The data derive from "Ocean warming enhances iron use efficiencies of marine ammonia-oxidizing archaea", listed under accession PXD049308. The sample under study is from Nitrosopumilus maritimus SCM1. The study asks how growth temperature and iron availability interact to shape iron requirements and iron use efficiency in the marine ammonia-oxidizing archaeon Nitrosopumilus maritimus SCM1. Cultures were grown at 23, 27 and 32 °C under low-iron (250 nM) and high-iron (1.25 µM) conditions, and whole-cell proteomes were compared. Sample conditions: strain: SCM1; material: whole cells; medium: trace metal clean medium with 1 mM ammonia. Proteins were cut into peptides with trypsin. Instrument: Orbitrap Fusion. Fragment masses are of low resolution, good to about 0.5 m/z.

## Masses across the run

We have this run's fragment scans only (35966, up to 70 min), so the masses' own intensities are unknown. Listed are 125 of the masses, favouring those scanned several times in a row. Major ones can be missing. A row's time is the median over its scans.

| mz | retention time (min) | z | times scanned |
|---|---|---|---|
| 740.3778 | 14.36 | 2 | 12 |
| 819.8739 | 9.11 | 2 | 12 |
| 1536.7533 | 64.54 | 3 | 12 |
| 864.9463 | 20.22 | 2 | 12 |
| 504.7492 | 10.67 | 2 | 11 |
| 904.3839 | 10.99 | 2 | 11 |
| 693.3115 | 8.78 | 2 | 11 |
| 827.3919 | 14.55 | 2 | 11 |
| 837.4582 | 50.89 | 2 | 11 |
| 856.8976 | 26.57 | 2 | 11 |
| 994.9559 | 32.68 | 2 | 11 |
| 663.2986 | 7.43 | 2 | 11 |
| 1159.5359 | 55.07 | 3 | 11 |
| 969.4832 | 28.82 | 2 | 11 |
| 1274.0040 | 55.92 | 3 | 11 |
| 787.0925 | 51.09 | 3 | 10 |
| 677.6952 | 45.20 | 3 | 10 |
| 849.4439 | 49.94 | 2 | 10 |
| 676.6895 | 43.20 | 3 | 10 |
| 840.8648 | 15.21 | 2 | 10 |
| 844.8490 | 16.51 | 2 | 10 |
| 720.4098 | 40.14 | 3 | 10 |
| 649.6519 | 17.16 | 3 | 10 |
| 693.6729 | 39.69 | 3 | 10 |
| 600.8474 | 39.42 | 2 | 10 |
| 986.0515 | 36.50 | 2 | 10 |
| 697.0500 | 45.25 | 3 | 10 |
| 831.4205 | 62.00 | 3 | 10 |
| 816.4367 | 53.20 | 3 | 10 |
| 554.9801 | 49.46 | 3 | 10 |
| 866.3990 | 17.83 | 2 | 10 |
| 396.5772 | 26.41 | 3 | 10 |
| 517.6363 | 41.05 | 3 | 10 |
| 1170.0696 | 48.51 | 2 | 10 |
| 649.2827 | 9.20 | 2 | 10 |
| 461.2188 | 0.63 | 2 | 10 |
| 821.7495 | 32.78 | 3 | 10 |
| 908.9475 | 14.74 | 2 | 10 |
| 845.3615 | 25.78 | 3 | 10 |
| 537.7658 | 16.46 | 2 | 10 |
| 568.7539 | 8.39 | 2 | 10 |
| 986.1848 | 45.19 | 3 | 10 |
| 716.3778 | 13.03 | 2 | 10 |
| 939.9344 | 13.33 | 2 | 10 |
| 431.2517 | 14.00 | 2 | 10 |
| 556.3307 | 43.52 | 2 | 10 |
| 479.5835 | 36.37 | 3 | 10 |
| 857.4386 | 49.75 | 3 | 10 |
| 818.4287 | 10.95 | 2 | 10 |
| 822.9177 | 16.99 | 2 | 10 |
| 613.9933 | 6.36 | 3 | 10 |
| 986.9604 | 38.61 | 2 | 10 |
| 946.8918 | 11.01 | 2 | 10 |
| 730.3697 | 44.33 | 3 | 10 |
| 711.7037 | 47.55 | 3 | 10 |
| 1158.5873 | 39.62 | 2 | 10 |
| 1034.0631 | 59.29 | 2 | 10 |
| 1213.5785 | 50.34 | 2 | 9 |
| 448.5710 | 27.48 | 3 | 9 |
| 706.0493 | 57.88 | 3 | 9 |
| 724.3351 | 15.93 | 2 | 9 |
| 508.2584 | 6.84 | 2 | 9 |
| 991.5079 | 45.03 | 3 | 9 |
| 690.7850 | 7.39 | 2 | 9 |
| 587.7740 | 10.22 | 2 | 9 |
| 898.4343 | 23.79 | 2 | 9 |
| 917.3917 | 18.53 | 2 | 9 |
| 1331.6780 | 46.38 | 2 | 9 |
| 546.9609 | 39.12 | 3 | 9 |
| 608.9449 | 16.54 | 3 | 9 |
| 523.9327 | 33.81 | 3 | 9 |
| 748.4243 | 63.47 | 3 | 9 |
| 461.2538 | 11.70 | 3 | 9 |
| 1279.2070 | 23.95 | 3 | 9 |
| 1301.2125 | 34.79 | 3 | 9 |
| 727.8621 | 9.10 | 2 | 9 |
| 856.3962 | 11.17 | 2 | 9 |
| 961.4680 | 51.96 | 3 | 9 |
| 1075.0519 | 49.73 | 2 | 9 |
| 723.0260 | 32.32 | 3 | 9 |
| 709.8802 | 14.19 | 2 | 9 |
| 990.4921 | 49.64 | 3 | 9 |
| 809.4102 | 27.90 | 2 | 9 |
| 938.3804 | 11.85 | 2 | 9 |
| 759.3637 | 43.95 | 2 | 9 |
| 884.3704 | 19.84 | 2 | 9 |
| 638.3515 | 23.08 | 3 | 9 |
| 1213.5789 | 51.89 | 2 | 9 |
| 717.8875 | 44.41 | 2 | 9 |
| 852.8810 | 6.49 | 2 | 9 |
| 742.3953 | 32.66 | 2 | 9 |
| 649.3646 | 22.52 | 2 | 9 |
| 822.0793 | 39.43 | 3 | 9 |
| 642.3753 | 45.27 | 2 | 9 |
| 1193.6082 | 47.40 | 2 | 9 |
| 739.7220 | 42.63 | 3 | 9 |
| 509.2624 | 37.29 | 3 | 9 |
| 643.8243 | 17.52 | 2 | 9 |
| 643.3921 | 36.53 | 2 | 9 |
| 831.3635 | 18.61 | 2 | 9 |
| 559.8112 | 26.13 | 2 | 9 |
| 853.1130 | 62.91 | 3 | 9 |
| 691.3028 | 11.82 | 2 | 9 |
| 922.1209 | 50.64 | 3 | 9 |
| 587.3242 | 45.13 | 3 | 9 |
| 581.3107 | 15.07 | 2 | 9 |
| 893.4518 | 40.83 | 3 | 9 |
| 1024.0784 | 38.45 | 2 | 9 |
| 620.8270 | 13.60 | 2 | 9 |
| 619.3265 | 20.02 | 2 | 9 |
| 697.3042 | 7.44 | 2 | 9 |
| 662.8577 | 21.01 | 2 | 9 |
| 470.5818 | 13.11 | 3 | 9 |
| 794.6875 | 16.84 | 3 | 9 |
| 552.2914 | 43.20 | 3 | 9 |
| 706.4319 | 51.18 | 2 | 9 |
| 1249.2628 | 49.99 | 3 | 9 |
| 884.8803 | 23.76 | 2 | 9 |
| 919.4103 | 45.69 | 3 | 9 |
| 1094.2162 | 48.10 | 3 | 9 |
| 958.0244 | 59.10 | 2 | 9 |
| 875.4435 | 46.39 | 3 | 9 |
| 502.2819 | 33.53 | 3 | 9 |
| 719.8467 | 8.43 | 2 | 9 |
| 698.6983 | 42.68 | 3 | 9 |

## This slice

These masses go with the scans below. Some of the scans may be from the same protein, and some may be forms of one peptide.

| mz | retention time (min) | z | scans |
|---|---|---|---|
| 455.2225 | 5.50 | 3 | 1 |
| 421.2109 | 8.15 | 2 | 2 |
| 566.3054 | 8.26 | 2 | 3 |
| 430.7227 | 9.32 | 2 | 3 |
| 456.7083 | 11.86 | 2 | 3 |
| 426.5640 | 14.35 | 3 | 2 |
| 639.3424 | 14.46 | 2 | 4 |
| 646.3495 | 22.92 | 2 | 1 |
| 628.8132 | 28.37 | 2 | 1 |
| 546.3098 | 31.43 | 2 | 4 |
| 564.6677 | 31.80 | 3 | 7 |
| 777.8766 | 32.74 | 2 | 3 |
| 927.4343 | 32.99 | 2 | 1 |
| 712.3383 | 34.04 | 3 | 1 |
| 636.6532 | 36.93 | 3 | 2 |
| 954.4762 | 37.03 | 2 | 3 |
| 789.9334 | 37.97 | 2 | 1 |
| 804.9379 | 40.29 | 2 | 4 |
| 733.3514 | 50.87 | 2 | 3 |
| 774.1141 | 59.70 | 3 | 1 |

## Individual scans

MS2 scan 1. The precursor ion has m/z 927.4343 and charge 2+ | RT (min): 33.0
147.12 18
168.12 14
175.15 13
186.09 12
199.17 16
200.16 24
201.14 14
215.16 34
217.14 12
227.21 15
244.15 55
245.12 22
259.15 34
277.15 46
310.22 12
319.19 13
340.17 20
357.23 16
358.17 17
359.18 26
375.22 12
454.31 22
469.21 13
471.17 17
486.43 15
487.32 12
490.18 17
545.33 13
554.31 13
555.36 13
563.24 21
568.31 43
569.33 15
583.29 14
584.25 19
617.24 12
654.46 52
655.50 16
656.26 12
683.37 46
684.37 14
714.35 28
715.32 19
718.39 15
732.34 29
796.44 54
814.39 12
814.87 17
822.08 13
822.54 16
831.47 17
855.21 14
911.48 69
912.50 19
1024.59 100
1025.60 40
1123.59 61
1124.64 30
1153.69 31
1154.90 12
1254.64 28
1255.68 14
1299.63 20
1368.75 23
What it could be:
1) EIDENMVLDLNNGSYK 0.99
From: Cobyrinic acid ac-diamide synthase (Nmar_1214, A9A5V5)
Assigned peaks: y1 = 147.12, y2 = 310.22, y4 = 454.31, y5 = 568.31, b3 = 358.17, b6 = 732.34, b7 = 831.47, b3-H2O = 340.17, b4-H2O = 469.21, b5-H2O = 583.29, b5-NH3 = 584.25, b6-H2O = 714.35, b7-NH3 = 814.39, a2 = 215.16, y5 isotope = 569.33

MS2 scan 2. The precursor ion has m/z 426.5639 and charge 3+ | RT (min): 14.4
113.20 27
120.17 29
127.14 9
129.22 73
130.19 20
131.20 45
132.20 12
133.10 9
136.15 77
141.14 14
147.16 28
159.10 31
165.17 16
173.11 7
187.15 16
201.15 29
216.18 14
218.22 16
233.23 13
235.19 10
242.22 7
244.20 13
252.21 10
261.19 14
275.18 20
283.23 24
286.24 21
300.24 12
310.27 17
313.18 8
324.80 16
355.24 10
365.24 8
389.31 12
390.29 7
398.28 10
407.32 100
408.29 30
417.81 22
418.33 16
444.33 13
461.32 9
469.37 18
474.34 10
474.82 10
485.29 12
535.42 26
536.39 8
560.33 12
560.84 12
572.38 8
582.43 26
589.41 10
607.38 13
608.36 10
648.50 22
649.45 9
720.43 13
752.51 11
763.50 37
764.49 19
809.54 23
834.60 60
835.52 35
What it could be:
1) GTGDIADIKPYK 0.99
From: Cobyrinic acid ac-diamide synthase (Nmar_1214, A9A5V5)
Assigned peaks: y1 = 147.16, y2 = 310.27, y3 = 407.32, y4 = 535.42, y5 = 648.50, y5 2+ = 324.80, y6 = 763.50, y7 = 834.60, y7 2+ = 417.81, y8 2+ = 474.34, y10 2+ = 560.33, b2 = 159.10, b3 = 216.18, b5 = 444.33, y1-H2O = 129.22, y3-H2O = 389.31, b2-H2O = 141.14, b4-H2O = 313.18, a2 = 131.20, immonium Y = 136.15, y3 isotope = 408.29, y4 isotope = 536.39, y5 isotope = 649.45, y6 isotope = 764.49, y7 isotope = 835.52

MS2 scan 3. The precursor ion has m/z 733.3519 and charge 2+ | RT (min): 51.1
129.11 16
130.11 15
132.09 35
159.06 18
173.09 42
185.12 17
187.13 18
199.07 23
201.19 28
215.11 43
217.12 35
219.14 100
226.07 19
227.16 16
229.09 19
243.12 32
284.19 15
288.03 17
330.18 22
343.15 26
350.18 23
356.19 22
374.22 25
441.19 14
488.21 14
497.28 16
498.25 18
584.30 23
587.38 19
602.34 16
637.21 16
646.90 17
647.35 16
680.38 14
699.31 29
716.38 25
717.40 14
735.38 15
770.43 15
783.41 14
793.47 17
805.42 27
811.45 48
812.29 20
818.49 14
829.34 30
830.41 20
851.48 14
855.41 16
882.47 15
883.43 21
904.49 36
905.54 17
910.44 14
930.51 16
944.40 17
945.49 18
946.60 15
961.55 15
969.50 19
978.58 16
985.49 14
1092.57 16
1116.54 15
What it could be:
1) EIMLDNIASEMSI 0.99
From: Glutamyl-tRNA(Gln) amidotransferase subunit D (gatD, A9A139)
Assigned peaks: y1 = 132.09, y2 = 219.14, y3 = 350.18, y6 = 637.21, y10 = 1092.57, b2 = 243.12, b3 = 374.22, b5 = 602.34, b6 = 716.38, b7 = 829.34, b10 = 1116.54, b3-H2O = 356.19, b5-H2O = 584.30, b6-NH3 = 699.31, b7-H2O = 811.45, b8-H2O = 882.47, b8-NH3 = 883.43, b9-H2O = 969.50, a2 = 215.11, b6 isotope = 717.40, b7-H2O isotope = 812.29, b7 isotope = 830.41

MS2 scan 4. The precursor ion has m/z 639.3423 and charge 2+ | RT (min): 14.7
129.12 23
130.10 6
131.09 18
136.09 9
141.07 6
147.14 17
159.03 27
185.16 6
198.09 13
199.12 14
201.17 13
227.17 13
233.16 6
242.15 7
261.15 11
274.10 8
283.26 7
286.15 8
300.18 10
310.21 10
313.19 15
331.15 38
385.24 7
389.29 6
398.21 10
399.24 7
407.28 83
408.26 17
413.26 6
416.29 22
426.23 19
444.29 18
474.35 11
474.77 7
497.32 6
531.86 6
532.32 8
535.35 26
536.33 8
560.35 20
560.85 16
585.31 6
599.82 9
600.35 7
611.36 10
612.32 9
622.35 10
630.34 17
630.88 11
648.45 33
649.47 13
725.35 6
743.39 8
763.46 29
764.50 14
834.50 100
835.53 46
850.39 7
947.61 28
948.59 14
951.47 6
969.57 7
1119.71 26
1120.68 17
Same neutral mass as scan 2, at another charge and at about the same time. Recurring here: that scan's y2, y3, y4, y5, y6, y7, y8 2+ and y10 2+.
What it could be:
1) GTGDIADIKPYK 0.99
From: Cobyrinic acid ac-diamide synthase (Nmar_1214, A9A5V5)
Assigned peaks: y1 = 147.14, y2 = 310.21, y3 = 407.28, y4 = 535.35, y5 = 648.45, y6 = 763.46, y7 = 834.50, y8 = 947.61, y8 2+ = 474.35, y9 2+ = 531.86, y10 = 1119.71, y10 2+ = 560.35, b2 = 159.03, b4 = 331.15, b5 = 444.29, b8 = 743.39, y1-H2O = 129.12, y3-H2O = 389.29, b2-H2O = 141.07, b3-H2O = 198.09, b3-NH3 = 199.12, b4-H2O = 313.19, b5-H2O = 426.23, b6-H2O = 497.32, b8-H2O = 725.35, b10-NH3 = 951.47, a2 = 131.09, a5 = 416.29, immonium Y = 136.09, y3 isotope = 408.26, y4 isotope = 536.33, y5 isotope = 649.47, y6 isotope = 764.50, y7 isotope = 835.53, y8 isotope = 948.59, y10 isotope = 1120.68

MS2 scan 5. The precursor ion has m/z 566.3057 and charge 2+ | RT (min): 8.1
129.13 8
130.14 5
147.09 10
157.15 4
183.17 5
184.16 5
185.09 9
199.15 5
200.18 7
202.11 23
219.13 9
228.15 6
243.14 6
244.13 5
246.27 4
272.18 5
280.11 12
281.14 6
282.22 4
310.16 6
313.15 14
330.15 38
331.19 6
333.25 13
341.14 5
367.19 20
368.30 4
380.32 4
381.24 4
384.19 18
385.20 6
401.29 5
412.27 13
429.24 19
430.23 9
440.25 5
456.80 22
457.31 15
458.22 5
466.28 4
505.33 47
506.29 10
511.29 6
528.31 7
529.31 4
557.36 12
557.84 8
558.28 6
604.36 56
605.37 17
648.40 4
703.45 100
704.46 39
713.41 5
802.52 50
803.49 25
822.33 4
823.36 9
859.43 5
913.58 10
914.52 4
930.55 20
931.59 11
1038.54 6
What it could be:
1) SNQVVVGDSVK 0.99
From: Glutamyl-tRNA(Gln) amidotransferase subunit D (gatD, A9A139)
Assigned peaks: y1 = 147.09, y2 = 246.27, y3 = 333.25, y5 = 505.33, y6 = 604.36, y7 = 703.45, y8 = 802.52, y9 = 930.55, b2 = 202.11, b3 = 330.15, b4 = 429.24, b5 = 528.31, y1-H2O = 129.13, y2-H2O = 228.15, y9-NH3 = 913.58, y9-H2O 2+ = 456.80, b2-NH3 = 185.09, b3-NH3 = 313.15, b4-NH3 = 412.27, b5-NH3 = 511.29, a4 = 401.29, parent-H2O 2+ = 557.36, y5 isotope = 506.29, y6 isotope = 605.37, y7 isotope = 704.46, y8 isotope = 803.49, y9-NH3 isotope = 914.52, y9 isotope = 931.59

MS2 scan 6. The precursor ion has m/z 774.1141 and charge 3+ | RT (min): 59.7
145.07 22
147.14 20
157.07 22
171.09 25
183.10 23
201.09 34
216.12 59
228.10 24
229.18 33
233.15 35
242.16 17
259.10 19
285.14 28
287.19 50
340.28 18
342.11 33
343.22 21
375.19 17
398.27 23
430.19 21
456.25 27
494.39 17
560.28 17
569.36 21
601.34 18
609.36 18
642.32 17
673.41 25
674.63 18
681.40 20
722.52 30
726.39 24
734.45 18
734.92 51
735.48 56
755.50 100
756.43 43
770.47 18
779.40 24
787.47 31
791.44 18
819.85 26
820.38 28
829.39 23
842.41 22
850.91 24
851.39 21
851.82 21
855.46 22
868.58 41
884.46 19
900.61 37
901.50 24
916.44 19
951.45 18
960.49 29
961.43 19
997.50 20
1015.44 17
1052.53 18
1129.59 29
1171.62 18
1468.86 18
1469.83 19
What it could be:
1) DLLNLGIIPLENM(ox)LPEVALVK 0.99
From: Glutamyl-tRNA(Gln) amidotransferase subunit D (gatD, A9A139)
Assigned peaks: y1 = 147.14, y4 = 430.19, y4 2+ = 216.12, y7 = 755.50, y8 = 868.58, y10 = 1129.59, y13 = 1468.86, y13 2+ = 734.92, y14 2+ = 791.44, b2 = 229.18, b3 = 342.11, b4 = 456.25, b5 = 569.36, y9-H2O = 997.50, b6-NH3 = 609.36, b7-NH3 = 722.52, a2 = 201.09, y7 isotope = 756.43, y13 isotope = 1469.83

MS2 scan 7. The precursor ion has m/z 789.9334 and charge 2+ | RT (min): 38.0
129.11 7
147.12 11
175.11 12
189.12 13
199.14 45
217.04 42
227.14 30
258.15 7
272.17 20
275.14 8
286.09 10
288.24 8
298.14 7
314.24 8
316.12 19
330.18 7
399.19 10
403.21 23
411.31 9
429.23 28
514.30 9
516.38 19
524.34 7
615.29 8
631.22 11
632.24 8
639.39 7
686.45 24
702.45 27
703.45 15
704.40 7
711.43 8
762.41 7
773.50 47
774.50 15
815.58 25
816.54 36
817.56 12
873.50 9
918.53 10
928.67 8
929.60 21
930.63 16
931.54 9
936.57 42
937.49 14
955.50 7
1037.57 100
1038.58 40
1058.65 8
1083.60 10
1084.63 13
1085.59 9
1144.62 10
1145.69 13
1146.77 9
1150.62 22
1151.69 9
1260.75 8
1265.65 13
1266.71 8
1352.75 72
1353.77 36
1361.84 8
What it could be:
1) ILSDITYSGIIMPR 0.99
From: Glutamyl-tRNA(Gln) amidotransferase subunit D (gatD, A9A139)
Assigned peaks: y1 = 175.11, y2 = 272.17, y3 = 403.21, y4 = 516.38, y6 = 686.45, y7 = 773.50, y8 = 936.57, y9 = 1037.57, y10 = 1150.62, y11 = 1265.65, y12 = 1352.75, b2 = 227.14, b3 = 314.24, b4 = 429.23, y8-H2O = 918.53, b4-H2O = 411.31, b5-H2O = 524.34, a2 = 199.14, a3 = 286.09, a5 = 514.30, y7 isotope = 774.50, y8 isotope = 937.49, y9 isotope = 1038.58, y10 isotope = 1151.69, y11 isotope = 1266.71, y12 isotope = 1353.77

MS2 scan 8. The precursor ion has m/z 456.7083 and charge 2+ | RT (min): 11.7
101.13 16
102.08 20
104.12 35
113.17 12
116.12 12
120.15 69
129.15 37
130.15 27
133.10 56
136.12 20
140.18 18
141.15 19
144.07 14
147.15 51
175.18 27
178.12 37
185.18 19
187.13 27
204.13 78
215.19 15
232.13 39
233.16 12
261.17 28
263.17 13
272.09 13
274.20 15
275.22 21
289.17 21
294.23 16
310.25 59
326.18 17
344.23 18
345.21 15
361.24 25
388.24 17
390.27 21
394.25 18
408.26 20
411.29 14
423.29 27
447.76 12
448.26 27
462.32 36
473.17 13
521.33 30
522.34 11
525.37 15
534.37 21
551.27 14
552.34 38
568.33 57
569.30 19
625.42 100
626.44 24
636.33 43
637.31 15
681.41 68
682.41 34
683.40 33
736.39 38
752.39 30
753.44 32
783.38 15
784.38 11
What it could be:
1) C(cam)ALC(cam)NFK 0.99
From: C2H2-type domain-containing protein (Nmar_1010, A9A3H4)
Assigned peaks: y1 = 147.15, y2 = 294.23, y3 = 408.26, y4 = 568.33, y5 = 681.41, y6 = 752.39, b2 = 232.13, b3 = 345.21, y1-H2O = 129.15, y3-H2O = 390.27, y4-NH3 = 551.27, a1 = 133.10, a2 = 204.13, parent-H2O 2+ = 447.76, immonium F = 120.15, y4 isotope = 569.30, y5 isotope = 682.41

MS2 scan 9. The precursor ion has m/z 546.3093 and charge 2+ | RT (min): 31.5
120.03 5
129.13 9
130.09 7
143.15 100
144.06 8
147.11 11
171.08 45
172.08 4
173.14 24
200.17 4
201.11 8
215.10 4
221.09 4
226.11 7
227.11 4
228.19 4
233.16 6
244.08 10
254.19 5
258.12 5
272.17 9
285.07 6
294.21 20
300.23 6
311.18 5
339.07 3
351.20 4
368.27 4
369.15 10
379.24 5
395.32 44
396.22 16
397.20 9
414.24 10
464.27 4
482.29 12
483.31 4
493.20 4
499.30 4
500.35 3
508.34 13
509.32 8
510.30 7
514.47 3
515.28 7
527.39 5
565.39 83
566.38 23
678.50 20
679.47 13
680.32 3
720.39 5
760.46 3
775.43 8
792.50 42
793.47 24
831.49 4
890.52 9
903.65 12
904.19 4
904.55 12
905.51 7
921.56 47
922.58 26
What it could be:
1) GLENIGITFK 0.99
From: Cobyrinic acid ac-diamide synthase (Nmar_1214, A9A5V5)
Assigned peaks: y1 = 147.11, y2 = 294.21, y3 = 395.32, y4 = 508.34, y5 = 565.39, y6 = 678.50, y7 = 792.50, y8 = 921.56, b2 = 171.08, b3 = 300.23, b4 = 414.24, b5 = 527.39, y1-H2O = 129.13, y7-NH3 = 775.43, a2 = 143.15, a3 = 272.17, a5 = 499.30, immonium F = 120.03, y5 isotope = 566.38, y7 isotope = 793.47, y8 isotope = 922.58

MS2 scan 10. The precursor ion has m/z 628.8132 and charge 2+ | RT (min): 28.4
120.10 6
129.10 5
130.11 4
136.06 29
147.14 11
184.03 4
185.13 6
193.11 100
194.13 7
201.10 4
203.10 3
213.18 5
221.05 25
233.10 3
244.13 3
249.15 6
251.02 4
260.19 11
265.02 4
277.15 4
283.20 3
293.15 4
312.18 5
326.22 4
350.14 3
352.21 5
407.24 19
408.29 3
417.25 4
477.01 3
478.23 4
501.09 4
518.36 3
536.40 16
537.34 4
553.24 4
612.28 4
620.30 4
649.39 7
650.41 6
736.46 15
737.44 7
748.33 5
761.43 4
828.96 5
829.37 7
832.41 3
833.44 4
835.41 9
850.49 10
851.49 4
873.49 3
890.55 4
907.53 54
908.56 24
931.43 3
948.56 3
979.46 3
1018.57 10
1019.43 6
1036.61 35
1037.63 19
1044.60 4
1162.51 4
What it could be:
1) GYEGNSLEFLK 0.99
From: Glutamyl-tRNA(Gln) amidotransferase subunit D (gatD, A9A139)
Assigned peaks: y1 = 147.14, y2 = 260.19, y4 = 536.40, y5 = 649.39, y6 = 736.46, y7 = 850.49, y8 = 907.53, y9 = 1036.61, b2 = 221.05, b3 = 350.14, y1-H2O = 129.10, y4-H2O = 518.36, y8-NH3 = 890.55, y9-H2O = 1018.57, b2-H2O = 203.10, b9-H2O = 979.46, a2 = 193.11, b4 or y3 = 407.24, immonium F = 120.10, immonium Y = 136.06, y4 isotope = 537.34, y6 isotope = 737.44, y7 isotope = 851.49, y8 isotope = 908.56, y9-H2O isotope = 1019.43, y9 isotope = 1037.63

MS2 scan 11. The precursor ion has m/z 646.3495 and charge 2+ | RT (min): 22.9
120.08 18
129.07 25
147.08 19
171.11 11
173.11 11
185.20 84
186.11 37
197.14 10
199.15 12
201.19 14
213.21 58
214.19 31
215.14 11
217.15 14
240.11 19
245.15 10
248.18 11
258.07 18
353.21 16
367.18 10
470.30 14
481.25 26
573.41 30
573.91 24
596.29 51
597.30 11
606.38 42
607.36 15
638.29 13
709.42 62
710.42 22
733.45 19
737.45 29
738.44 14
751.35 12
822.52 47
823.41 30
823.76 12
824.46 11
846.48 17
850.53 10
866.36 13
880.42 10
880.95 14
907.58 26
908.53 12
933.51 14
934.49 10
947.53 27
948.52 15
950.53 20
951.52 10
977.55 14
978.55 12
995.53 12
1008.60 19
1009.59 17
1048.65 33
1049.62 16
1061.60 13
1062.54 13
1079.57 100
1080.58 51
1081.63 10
What it could be:
1) LVEQIIDNGYK 0.99
From: Glutamyl-tRNA(Gln) amidotransferase subunit D (gatD, A9A139)
Assigned peaks: y1 = 147.08, y3 = 367.18, y4 = 481.25, y5 = 596.29, y6 = 709.42, y7 = 822.52, y8 = 950.53, y9 = 1079.57, b2 = 213.21, b4 = 470.30, y1-H2O = 129.07, y8-NH3 = 933.51, y9-H2O = 1061.60, b8-H2O = 907.58, a2 = 185.20, y5 isotope = 597.30, y6 isotope = 710.42, y7 isotope = 823.41, y8-NH3 isotope = 934.49, y8 isotope = 951.52, y9 isotope = 1080.58

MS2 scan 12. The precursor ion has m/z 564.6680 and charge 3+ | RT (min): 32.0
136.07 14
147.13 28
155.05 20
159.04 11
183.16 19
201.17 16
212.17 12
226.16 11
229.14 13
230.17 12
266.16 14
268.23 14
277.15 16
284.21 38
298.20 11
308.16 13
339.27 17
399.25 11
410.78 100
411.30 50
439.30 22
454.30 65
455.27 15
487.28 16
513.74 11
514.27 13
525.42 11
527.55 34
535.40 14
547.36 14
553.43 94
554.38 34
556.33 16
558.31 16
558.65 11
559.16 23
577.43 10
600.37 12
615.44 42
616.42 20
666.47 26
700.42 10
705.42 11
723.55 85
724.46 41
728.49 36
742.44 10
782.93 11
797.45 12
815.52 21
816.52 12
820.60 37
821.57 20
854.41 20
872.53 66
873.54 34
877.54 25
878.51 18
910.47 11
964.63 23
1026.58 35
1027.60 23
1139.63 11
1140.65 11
What it could be:
1) KPIFELSGPGIVGIHK 0.99
From: Cobyrinic acid ac-diamide synthase (Nmar_1214, A9A5V5)
Assigned peaks: y1 = 147.13, y2 = 284.21, y4 = 454.30, y5 = 553.43, y6 = 666.47, y7 = 723.55, y8 = 820.60, y8 2+ = 410.78, y9 = 877.54, y9 2+ = 439.30, y10 = 964.63, b2 = 226.16, b3 = 339.27, b5 = 615.44, b5 2+ = 308.16, b6 = 728.49, b7 = 815.52, b8 = 872.53, b10 = 1026.58, b10 2+ = 513.74, b11 = 1139.63, y2-H2O = 266.16, y5-H2O = 535.40, b7-H2O = 797.45, y4 isotope = 455.27, y5 isotope = 554.38, b5 isotope = 616.42, y7 isotope = 724.46, b7 isotope = 816.52, y8 isotope = 821.57, b8 isotope = 873.54, y9 isotope = 878.51, b10 isotope = 1027.60

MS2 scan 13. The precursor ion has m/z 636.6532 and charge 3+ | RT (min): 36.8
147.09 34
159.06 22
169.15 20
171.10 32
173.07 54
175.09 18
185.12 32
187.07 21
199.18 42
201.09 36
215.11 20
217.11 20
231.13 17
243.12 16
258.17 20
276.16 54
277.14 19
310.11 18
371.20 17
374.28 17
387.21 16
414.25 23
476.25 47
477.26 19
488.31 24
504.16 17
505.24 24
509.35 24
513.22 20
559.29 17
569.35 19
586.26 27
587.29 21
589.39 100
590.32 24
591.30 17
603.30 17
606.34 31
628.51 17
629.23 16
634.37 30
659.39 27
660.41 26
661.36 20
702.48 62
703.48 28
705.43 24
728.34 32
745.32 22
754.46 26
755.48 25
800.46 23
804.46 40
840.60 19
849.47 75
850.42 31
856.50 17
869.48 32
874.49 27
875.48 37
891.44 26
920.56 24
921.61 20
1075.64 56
What it could be:
1) GAFQTVGDDPAFIIAEEK 0.99
From: Glutamyl-tRNA(Gln) amidotransferase subunit D (gatD, A9A139)
Assigned peaks: y1 = 147.09, y4 = 476.25, y5 = 589.39, y7 = 849.47, y8 = 920.56, y9 2+ = 509.35, b5 = 505.24, b9 = 891.44, b6-H2O = 586.26, b3-H2O or y2-H2O = 258.17, y2 or b3 = 276.16, b4-NH3 or y3-H2O = 387.21, y6 or y13 2+ = 702.48, y5 isotope = 590.32, y7 isotope = 850.42

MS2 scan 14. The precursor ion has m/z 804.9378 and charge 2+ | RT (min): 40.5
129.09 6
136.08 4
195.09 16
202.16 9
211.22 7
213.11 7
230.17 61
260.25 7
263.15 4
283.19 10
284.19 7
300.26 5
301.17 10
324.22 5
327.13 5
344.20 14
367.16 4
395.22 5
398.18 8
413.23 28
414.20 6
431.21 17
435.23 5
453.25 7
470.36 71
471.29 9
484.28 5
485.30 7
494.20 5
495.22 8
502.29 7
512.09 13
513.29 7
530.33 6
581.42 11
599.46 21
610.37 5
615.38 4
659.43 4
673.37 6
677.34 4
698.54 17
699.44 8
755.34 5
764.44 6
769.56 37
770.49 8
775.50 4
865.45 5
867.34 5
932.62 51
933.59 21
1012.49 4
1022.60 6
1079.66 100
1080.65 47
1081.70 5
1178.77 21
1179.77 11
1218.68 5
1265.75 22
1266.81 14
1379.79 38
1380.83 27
What it could be:
1) TQNSVFYAVEPLIK 0.99
From: Cobyrinic acid ac-diamide synthase (Nmar_1214, A9A5V5)
Assigned peaks: y2 = 260.25, y4 = 470.36, y5 = 599.46, y6 = 698.54, y7 = 769.56, y8 = 932.62, y9 = 1079.66, y10 = 1178.77, y11 = 1265.75, y12 = 1379.79, b2 = 230.17, b3 = 344.20, b4 = 431.21, b5 = 530.33, b6 = 677.34, y1-H2O = 129.09, y5-H2O = 581.42, b2-NH3 = 213.11, b3-NH3 = 327.13, b4-H2O = 413.23, b6-H2O = 659.43, b11-H2O = 1218.68, a2 = 202.16, a5 = 502.29, immonium Y = 136.08, y4 isotope = 471.29, y6 isotope = 699.44, y7 isotope = 770.49, y8 isotope = 933.59, y9 isotope = 1080.65, y10 isotope = 1179.77, y11 isotope = 1266.81, y12 isotope = 1380.83

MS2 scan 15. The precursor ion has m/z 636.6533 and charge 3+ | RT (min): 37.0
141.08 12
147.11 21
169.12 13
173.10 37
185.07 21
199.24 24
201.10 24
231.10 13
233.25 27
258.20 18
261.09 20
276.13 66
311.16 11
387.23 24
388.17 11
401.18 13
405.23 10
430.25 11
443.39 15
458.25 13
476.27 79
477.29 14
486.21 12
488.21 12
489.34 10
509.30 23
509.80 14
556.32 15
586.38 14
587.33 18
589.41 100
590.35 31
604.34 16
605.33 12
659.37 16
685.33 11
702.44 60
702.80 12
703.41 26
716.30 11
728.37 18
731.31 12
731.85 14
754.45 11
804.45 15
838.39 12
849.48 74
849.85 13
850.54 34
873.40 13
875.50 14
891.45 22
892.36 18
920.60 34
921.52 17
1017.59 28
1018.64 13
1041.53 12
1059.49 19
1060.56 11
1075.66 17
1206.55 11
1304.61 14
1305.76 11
Same precursor as scan 13 and at about the same time. Recurring here: scan 13's b9, y1, y4, y5, y7, y8 and y9 2+.
What it could be:
1) GAFQTVGDDPAFIIAEEK 0.99
From: Glutamyl-tRNA(Gln) amidotransferase subunit D (gatD, A9A139)
Assigned peaks: y1 = 147.11, y3 = 405.23, y4 = 476.27, y5 = 589.41, y6 = 702.44, y7 = 849.48, y8 = 920.60, y9 = 1017.59, y9 2+ = 509.30, y12 = 1304.61, b6 = 604.34, b9 = 891.45, b11 = 1059.49, b12 = 1206.55, y4-H2O = 458.25, b5-NH3 = 488.21, b6-H2O = 586.38, b6-NH3 = 587.33, b9-H2O = 873.40, b11-H2O = 1041.53, y2-H2O or b3-H2O = 258.20, b3 or y2 = 276.13, b4-NH3 or y3-H2O = 387.23, y5 isotope = 590.35, y8 isotope = 921.52, y9 isotope = 1018.64, b11 isotope = 1060.56, y12 isotope = 1305.76

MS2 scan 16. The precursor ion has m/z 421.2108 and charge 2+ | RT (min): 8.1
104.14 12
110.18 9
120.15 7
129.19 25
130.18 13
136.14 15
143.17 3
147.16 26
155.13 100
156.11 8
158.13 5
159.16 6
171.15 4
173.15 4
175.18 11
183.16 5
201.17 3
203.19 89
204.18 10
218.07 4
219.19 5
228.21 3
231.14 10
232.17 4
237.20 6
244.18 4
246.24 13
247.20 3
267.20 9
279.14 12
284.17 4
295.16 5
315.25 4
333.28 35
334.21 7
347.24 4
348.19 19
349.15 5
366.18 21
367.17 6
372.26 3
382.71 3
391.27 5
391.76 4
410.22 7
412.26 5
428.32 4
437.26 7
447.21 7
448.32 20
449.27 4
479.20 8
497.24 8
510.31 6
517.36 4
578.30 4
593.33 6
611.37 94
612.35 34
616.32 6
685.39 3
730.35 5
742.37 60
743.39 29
What it could be:
1) VMYDSVK 0.99
From: Glutamyl-tRNA(Gln) amidotransferase subunit D (gatD, A9A139)
Assigned peaks: y1 = 147.16, y2 = 246.24, y3 = 333.28, y4 = 448.32, y5 = 611.37, y6 = 742.37, b2 = 231.14, y1-H2O = 129.19, y2-H2O = 228.21, y3-H2O = 315.25, y5-H2O = 593.33, b5-H2O = 578.30, a2 = 203.19, a3 = 366.18, immonium M = 104.14, immonium Y = 136.14, y4 isotope = 449.27, y5 isotope = 612.35, y6 isotope = 743.39

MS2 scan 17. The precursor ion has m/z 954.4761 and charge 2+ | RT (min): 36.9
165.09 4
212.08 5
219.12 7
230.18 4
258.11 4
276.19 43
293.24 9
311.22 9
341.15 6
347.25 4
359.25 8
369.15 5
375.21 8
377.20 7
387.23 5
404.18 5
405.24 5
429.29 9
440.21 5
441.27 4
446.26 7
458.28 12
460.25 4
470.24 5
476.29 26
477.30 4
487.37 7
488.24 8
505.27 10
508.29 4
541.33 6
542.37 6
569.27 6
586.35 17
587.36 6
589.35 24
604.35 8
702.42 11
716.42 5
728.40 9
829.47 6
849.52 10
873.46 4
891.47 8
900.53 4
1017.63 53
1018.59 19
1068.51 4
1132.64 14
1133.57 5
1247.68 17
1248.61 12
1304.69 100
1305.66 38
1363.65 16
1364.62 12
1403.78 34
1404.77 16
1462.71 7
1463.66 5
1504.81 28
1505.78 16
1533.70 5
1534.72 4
Same neutral mass as scan 13, in a different charge state and at about the same time. The peaks in common include scan 13's b5, b9, y4, y5 and y7.
What it could be:
1) GAFQTVGDDPAFIIAEEK 0.99
From: Glutamyl-tRNA(Gln) amidotransferase subunit D (gatD, A9A139)
Assigned peaks: y3 = 405.24, y4 = 476.29, y5 = 589.35, y6 = 702.42, y7 = 849.52, y9 = 1017.63, y10 = 1132.64, y11 = 1247.68, y12 = 1304.69, y13 = 1403.78, y14 = 1504.81, b4 = 404.18, b5 = 505.27, b6 = 604.35, b9 = 891.47, y4-H2O = 458.28, b5-H2O = 487.37, b5-NH3 = 488.24, b6-H2O = 586.35, b9-H2O = 873.46, y2 or b3 = 276.19, y9 isotope = 1018.59, y10 isotope = 1133.57, y11 isotope = 1248.61, y12 isotope = 1305.66, y13 isotope = 1404.77, y14 isotope = 1505.78

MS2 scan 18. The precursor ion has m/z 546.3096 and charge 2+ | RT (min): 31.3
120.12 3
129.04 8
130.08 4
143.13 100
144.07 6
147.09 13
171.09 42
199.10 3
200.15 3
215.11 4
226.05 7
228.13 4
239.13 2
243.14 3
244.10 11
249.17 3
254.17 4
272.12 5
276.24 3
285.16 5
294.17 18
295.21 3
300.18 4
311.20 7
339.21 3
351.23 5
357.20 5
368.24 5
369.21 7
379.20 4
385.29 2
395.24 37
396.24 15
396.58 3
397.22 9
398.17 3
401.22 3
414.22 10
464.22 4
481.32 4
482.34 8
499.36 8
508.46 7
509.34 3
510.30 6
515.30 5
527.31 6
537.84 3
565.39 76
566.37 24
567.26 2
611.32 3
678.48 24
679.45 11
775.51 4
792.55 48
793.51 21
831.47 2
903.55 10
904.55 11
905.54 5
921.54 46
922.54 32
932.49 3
The same precursor as scan 9 and at about the same time. Shared peaks include scan 9's y1, y2, y3, y4, y5, y6, y7 and y8.
What it could be:
1) GLENIGITFK 0.99
From: Cobyrinic acid ac-diamide synthase (Nmar_1214, A9A5V5)
Assigned peaks: y1 = 147.09, y2 = 294.17, y3 = 395.24, y4 = 508.46, y5 = 565.39, y6 = 678.48, y7 = 792.55, y8 = 921.54, b2 = 171.09, b3 = 300.18, b4 = 414.22, b5 = 527.31, y2-H2O = 276.24, y7-NH3 = 775.51, y8-H2O = 903.55, y8-NH3 = 904.55, b5-NH3 = 510.30, a2 = 143.13, a3 = 272.12, a5 = 499.36, immonium F = 120.12, y5 isotope = 566.37, y6 isotope = 679.45, y7 isotope = 793.51, y8-NH3 isotope = 905.54, y8 isotope = 922.54

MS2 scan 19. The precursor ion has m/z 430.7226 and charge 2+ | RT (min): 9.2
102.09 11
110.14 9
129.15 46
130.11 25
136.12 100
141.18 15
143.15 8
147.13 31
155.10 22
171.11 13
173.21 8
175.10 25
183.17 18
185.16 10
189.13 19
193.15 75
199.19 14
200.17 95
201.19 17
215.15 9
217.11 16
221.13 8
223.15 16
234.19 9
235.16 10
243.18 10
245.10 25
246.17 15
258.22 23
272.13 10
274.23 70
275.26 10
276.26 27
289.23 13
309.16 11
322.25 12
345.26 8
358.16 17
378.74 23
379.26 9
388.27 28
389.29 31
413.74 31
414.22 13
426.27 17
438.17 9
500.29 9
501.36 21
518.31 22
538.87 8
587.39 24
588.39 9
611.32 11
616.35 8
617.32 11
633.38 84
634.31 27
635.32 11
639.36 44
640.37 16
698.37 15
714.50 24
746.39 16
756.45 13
What it could be:
1) NIDELEK 0.99
From: Glutamyl-tRNA(Gln) amidotransferase subunit D (gatD, A9A139)
Assigned peaks: y1 = 147.13, y2 = 276.26, y3 = 389.29, y4 = 518.31, y5 = 633.38, y6 = 746.39, y1-H2O = 129.15, y2-H2O = 258.22, y4-H2O = 500.29, y5-NH3 = 616.35, a2 = 200.17, y5 isotope = 634.31

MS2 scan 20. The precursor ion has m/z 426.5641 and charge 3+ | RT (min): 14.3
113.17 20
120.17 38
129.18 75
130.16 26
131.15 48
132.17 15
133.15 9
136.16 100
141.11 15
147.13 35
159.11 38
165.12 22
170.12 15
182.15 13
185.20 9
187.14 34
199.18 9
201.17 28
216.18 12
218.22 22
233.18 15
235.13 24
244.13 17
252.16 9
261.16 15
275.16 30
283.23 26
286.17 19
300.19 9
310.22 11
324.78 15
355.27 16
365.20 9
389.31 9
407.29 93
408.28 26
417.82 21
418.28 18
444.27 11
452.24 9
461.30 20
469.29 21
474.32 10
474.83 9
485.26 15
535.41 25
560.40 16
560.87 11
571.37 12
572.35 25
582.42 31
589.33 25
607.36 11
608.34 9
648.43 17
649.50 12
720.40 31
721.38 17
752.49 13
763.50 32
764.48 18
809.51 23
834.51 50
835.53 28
Same neutral mass as scan 4, at another charge and at about the same time. Shared peaks include that scan's y2, y3, y4, y5, y6, y7, y8 2+ and y10 2+.
What it could be:
1) GTGDIADIKPYK 0.99
From: Cobyrinic acid ac-diamide synthase (Nmar_1214, A9A5V5)
Assigned peaks: y1 = 147.13, y2 = 310.22, y3 = 407.29, y4 = 535.41, y5 = 648.43, y5 2+ = 324.78, y6 = 763.50, y7 = 834.51, y7 2+ = 417.82, y8 2+ = 474.32, y10 2+ = 560.40, b2 = 159.11, b3 = 216.18, b5 = 444.27, y1-H2O = 129.18, b2-H2O = 141.11, a2 = 131.15, immonium Y = 136.16, y3 isotope = 408.28, y6 isotope = 764.48, y7 isotope = 835.53

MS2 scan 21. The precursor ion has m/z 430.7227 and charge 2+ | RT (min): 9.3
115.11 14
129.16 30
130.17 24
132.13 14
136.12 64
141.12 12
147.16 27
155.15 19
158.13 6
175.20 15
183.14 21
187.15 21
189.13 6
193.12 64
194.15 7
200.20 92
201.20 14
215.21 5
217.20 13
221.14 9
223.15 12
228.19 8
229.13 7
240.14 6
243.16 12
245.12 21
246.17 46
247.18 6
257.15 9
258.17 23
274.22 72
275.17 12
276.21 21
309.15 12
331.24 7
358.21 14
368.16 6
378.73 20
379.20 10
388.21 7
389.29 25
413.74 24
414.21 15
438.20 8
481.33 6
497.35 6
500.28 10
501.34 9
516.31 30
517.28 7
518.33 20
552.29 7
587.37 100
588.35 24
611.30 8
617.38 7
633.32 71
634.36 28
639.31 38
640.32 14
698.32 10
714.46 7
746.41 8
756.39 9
The same precursor as scan 19 and at about the same time. Recurring here: scan 19's y1, y2, y3, y4, y5 and y6.
What it could be:
1) NIDELEK 0.99
From: Glutamyl-tRNA(Gln) amidotransferase subunit D (gatD, A9A139)
Assigned peaks: y1 = 147.16, y2 = 276.21, y3 = 389.29, y4 = 518.33, y5 = 633.32, y6 = 746.41, b2 = 228.19, b6 = 714.46, y1-H2O = 129.16, y2-H2O = 258.17, y4-H2O = 500.28, a2 = 200.20, y5 isotope = 634.36

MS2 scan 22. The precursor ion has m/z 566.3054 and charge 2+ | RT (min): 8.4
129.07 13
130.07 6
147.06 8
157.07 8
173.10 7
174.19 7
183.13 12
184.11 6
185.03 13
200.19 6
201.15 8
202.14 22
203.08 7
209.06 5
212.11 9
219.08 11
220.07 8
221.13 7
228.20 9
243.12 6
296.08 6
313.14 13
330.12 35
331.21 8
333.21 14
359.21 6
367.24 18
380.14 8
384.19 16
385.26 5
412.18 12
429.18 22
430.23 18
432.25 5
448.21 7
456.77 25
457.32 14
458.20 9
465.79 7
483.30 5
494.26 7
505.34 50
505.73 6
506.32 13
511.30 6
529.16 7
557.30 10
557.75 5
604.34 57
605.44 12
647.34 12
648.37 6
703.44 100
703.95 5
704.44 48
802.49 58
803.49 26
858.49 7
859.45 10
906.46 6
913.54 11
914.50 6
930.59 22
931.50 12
The same precursor as scan 5 and at about the same time. The peaks in common include that scan's b4, y1, y3, y5, y6, y7, y8 and y9.
What it could be:
1) SNQVVVGDSVK 0.99
From: Glutamyl-tRNA(Gln) amidotransferase subunit D (gatD, A9A139)
Assigned peaks: y1 = 147.06, y3 = 333.21, y4 = 448.21, y5 = 505.34, y6 = 604.34, y7 = 703.44, y8 = 802.49, y9 = 930.59, y9 2+ = 465.79, b2 = 202.14, b3 = 330.12, b4 = 429.18, y1-H2O = 129.07, y2-H2O = 228.20, y9-NH3 = 913.54, b2-NH3 = 185.03, b3-NH3 = 313.14, b4-NH3 = 412.18, b5-NH3 = 511.30, a9 = 858.49, parent-H2O 2+ = 557.30, y6 isotope = 605.44, y8 isotope = 803.49, y9-NH3 isotope = 914.50, y9 isotope = 931.50

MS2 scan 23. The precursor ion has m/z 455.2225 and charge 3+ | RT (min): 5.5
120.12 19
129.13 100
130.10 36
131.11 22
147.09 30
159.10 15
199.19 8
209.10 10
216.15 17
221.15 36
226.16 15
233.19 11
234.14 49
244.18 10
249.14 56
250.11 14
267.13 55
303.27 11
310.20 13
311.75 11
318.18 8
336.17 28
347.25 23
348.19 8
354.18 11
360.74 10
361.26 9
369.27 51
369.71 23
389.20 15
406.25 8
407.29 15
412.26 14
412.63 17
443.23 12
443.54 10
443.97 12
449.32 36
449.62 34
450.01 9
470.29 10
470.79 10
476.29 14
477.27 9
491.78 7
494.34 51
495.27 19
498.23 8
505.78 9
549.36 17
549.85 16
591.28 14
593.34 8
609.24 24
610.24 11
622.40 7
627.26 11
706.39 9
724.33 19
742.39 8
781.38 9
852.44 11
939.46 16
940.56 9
What it could be:
1) EHSASDDKFISK 0.99
From: C2H2-type domain-containing protein (Nmar_1010, A9A3H4)
Assigned peaks: y1 = 147.09, y2 = 234.14, y3 = 347.25, y4 = 494.34, y5 = 622.40, y5 2+ = 311.75, y6 2+ = 369.27, y7 = 852.44, y8 = 939.46, y8 2+ = 470.29, y9 2+ = 505.78, y10 2+ = 549.36, b2 = 267.13, b3 = 354.18, b6 = 627.26, b7 = 742.39, y1-H2O = 129.13, y2-H2O = 216.15, y4-H2O = 476.29, b2-H2O = 249.14, b3-H2O = 336.17, b11 2+ or b6-H2O = 609.24, parent-H2O 3+ = 449.32, immonium F = 120.12, y4 isotope = 495.27, y8 isotope = 940.56

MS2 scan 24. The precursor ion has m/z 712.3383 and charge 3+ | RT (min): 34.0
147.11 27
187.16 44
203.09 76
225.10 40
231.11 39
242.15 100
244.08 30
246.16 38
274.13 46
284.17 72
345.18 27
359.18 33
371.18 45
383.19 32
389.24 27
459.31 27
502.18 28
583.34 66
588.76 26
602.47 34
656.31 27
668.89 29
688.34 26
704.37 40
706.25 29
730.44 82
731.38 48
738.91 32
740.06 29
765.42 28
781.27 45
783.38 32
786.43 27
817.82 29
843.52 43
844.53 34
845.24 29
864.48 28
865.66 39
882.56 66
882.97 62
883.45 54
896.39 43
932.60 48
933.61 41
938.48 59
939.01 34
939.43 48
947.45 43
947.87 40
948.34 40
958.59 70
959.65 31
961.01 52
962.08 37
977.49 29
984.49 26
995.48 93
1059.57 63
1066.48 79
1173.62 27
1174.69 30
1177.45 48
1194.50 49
What it could be:
1) IQEMSDEENTDLFSLVHK 0.99
From: Histidine triad (HIT) protein (Nmar_1025, A9A3I9)
Assigned peaks: y1 = 147.11, y2 = 284.17, y3 = 383.19, y5 = 583.34, y6 = 730.44, y7 = 843.52, y8 = 958.59, y9 = 1059.57, y10 = 1173.62, y14 2+ = 817.82, y15 2+ = 882.97, y16 2+ = 947.45, b2 = 242.15, b3 = 371.18, b4 = 502.18, b6 = 704.37, b10 = 1177.45, parent-H2O 3+ = 706.25, y6 isotope = 731.38, y8 isotope = 959.65

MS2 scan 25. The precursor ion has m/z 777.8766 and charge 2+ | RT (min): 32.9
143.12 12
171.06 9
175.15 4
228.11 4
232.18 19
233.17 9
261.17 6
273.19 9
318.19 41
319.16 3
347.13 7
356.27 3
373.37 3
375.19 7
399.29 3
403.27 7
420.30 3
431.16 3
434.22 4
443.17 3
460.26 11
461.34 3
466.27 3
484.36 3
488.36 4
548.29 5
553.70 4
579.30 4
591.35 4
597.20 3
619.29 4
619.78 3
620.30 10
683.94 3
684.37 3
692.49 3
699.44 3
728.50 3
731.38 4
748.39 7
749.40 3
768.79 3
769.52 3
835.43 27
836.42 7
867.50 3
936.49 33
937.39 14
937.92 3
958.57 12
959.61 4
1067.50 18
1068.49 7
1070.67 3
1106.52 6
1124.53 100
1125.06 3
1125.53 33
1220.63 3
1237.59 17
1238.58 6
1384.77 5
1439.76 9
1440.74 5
What it could be:
1) GIFLGMTSQC(cam)IDGR 0.99
From: Glutamyl-tRNA(Gln) amidotransferase subunit D (gatD, A9A139)
Assigned peaks: y1 = 175.15, y2 = 232.18, y3 = 347.13, y4 = 460.26, y5 = 620.30, y6 = 748.39, y7 = 835.43, y8 = 936.49, y9 = 1067.50, y10 = 1124.53, y11 = 1237.59, y12 = 1384.77, b2 = 171.06, b3 = 318.19, b4 = 431.16, b5 = 488.36, y4-NH3 = 443.17, y6-NH3 = 731.38, y10-H2O = 1106.52, y11-NH3 = 1220.63, a2 = 143.12, a4 = 403.27, a6 = 591.35, a7 = 692.49, y4 isotope = 461.34, y7 isotope = 836.42, y8 isotope = 937.39, y9 isotope = 1068.49, y11 isotope = 1238.58

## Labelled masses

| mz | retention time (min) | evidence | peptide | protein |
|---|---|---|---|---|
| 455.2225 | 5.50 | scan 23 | EHSASDDKFISK | C2H2-type domain-containing protein (A9A3H4) |
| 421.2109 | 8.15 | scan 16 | VMYDSVK | gatD |
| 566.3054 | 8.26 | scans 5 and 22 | SNQVVVGDSVK | gatD |
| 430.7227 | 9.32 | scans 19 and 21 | NIDELEK | gatD |
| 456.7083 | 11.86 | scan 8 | C(cam)ALC(cam)NFK | C2H2-type domain-containing protein (A9A3H4) |
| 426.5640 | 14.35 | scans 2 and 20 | GTGDIADIKPYK | Cobyrinic acid ac-diamide synthase (A9A5V5) |
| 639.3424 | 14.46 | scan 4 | GTGDIADIKPYK | Cobyrinic acid ac-diamide synthase (A9A5V5) |
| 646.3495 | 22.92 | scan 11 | LVEQIIDNGYK | gatD |
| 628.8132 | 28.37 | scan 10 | GYEGNSLEFLK | gatD |
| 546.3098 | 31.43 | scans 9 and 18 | GLENIGITFK | Cobyrinic acid ac-diamide synthase (A9A5V5) |
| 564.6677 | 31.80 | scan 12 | KPIFELSGPGIVGIHK | Cobyrinic acid ac-diamide synthase (A9A5V5) |
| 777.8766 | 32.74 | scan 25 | GIFLGMTSQC(cam)IDGR | gatD |
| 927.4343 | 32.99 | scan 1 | EIDENMVLDLNNGSYK | Cobyrinic acid ac-diamide synthase (A9A5V5) |
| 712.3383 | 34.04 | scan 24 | IQEMSDEENTDLFSLVHK | Histidine triad (HIT) protein (A9A3I9) |
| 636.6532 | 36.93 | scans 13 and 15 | GAFQTVGDDPAFIIAEEK | gatD |
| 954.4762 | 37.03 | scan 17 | GAFQTVGDDPAFIIAEEK | gatD |
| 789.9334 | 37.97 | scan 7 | ILSDITYSGIIMPR | gatD |
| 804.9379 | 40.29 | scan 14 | TQNSVFYAVEPLIK | Cobyrinic acid ac-diamide synthase (A9A5V5) |
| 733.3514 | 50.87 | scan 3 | EIMLDNIASEMSI | gatD |
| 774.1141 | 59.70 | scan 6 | DLLNLGIIPLENM(ox)LPEVALVK | gatD |

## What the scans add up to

- Scans 1, 2, 4, 9, 12, 14, 18 and 20: 5 peptides of Cobyrinic acid ac-diamide synthase (Nmar_1214, A9A5V5). These scans cover residues 61-86, 180-189, 260-275 and 294-309 of its 330 residues.
- Scans 3, 5, 6, 7, 10, 11, 13, 15, 16, 17, 19, 21, 22 and 25: 10 peptides of Glutamyl-tRNA(Gln) amidotransferase subunit D (gatD, A9A139). These scans cover residues 6-41, 79-85, 265-282, 320-330, 345-351, 357-370, 381-401 and 417-429 of its 429 residues.
- Scans 8 and 23: 2 peptides of C2H2-type domain-containing protein (Nmar_1010, A9A3H4). These scans cover residues 95-101 and 115-126 of its 126 residues.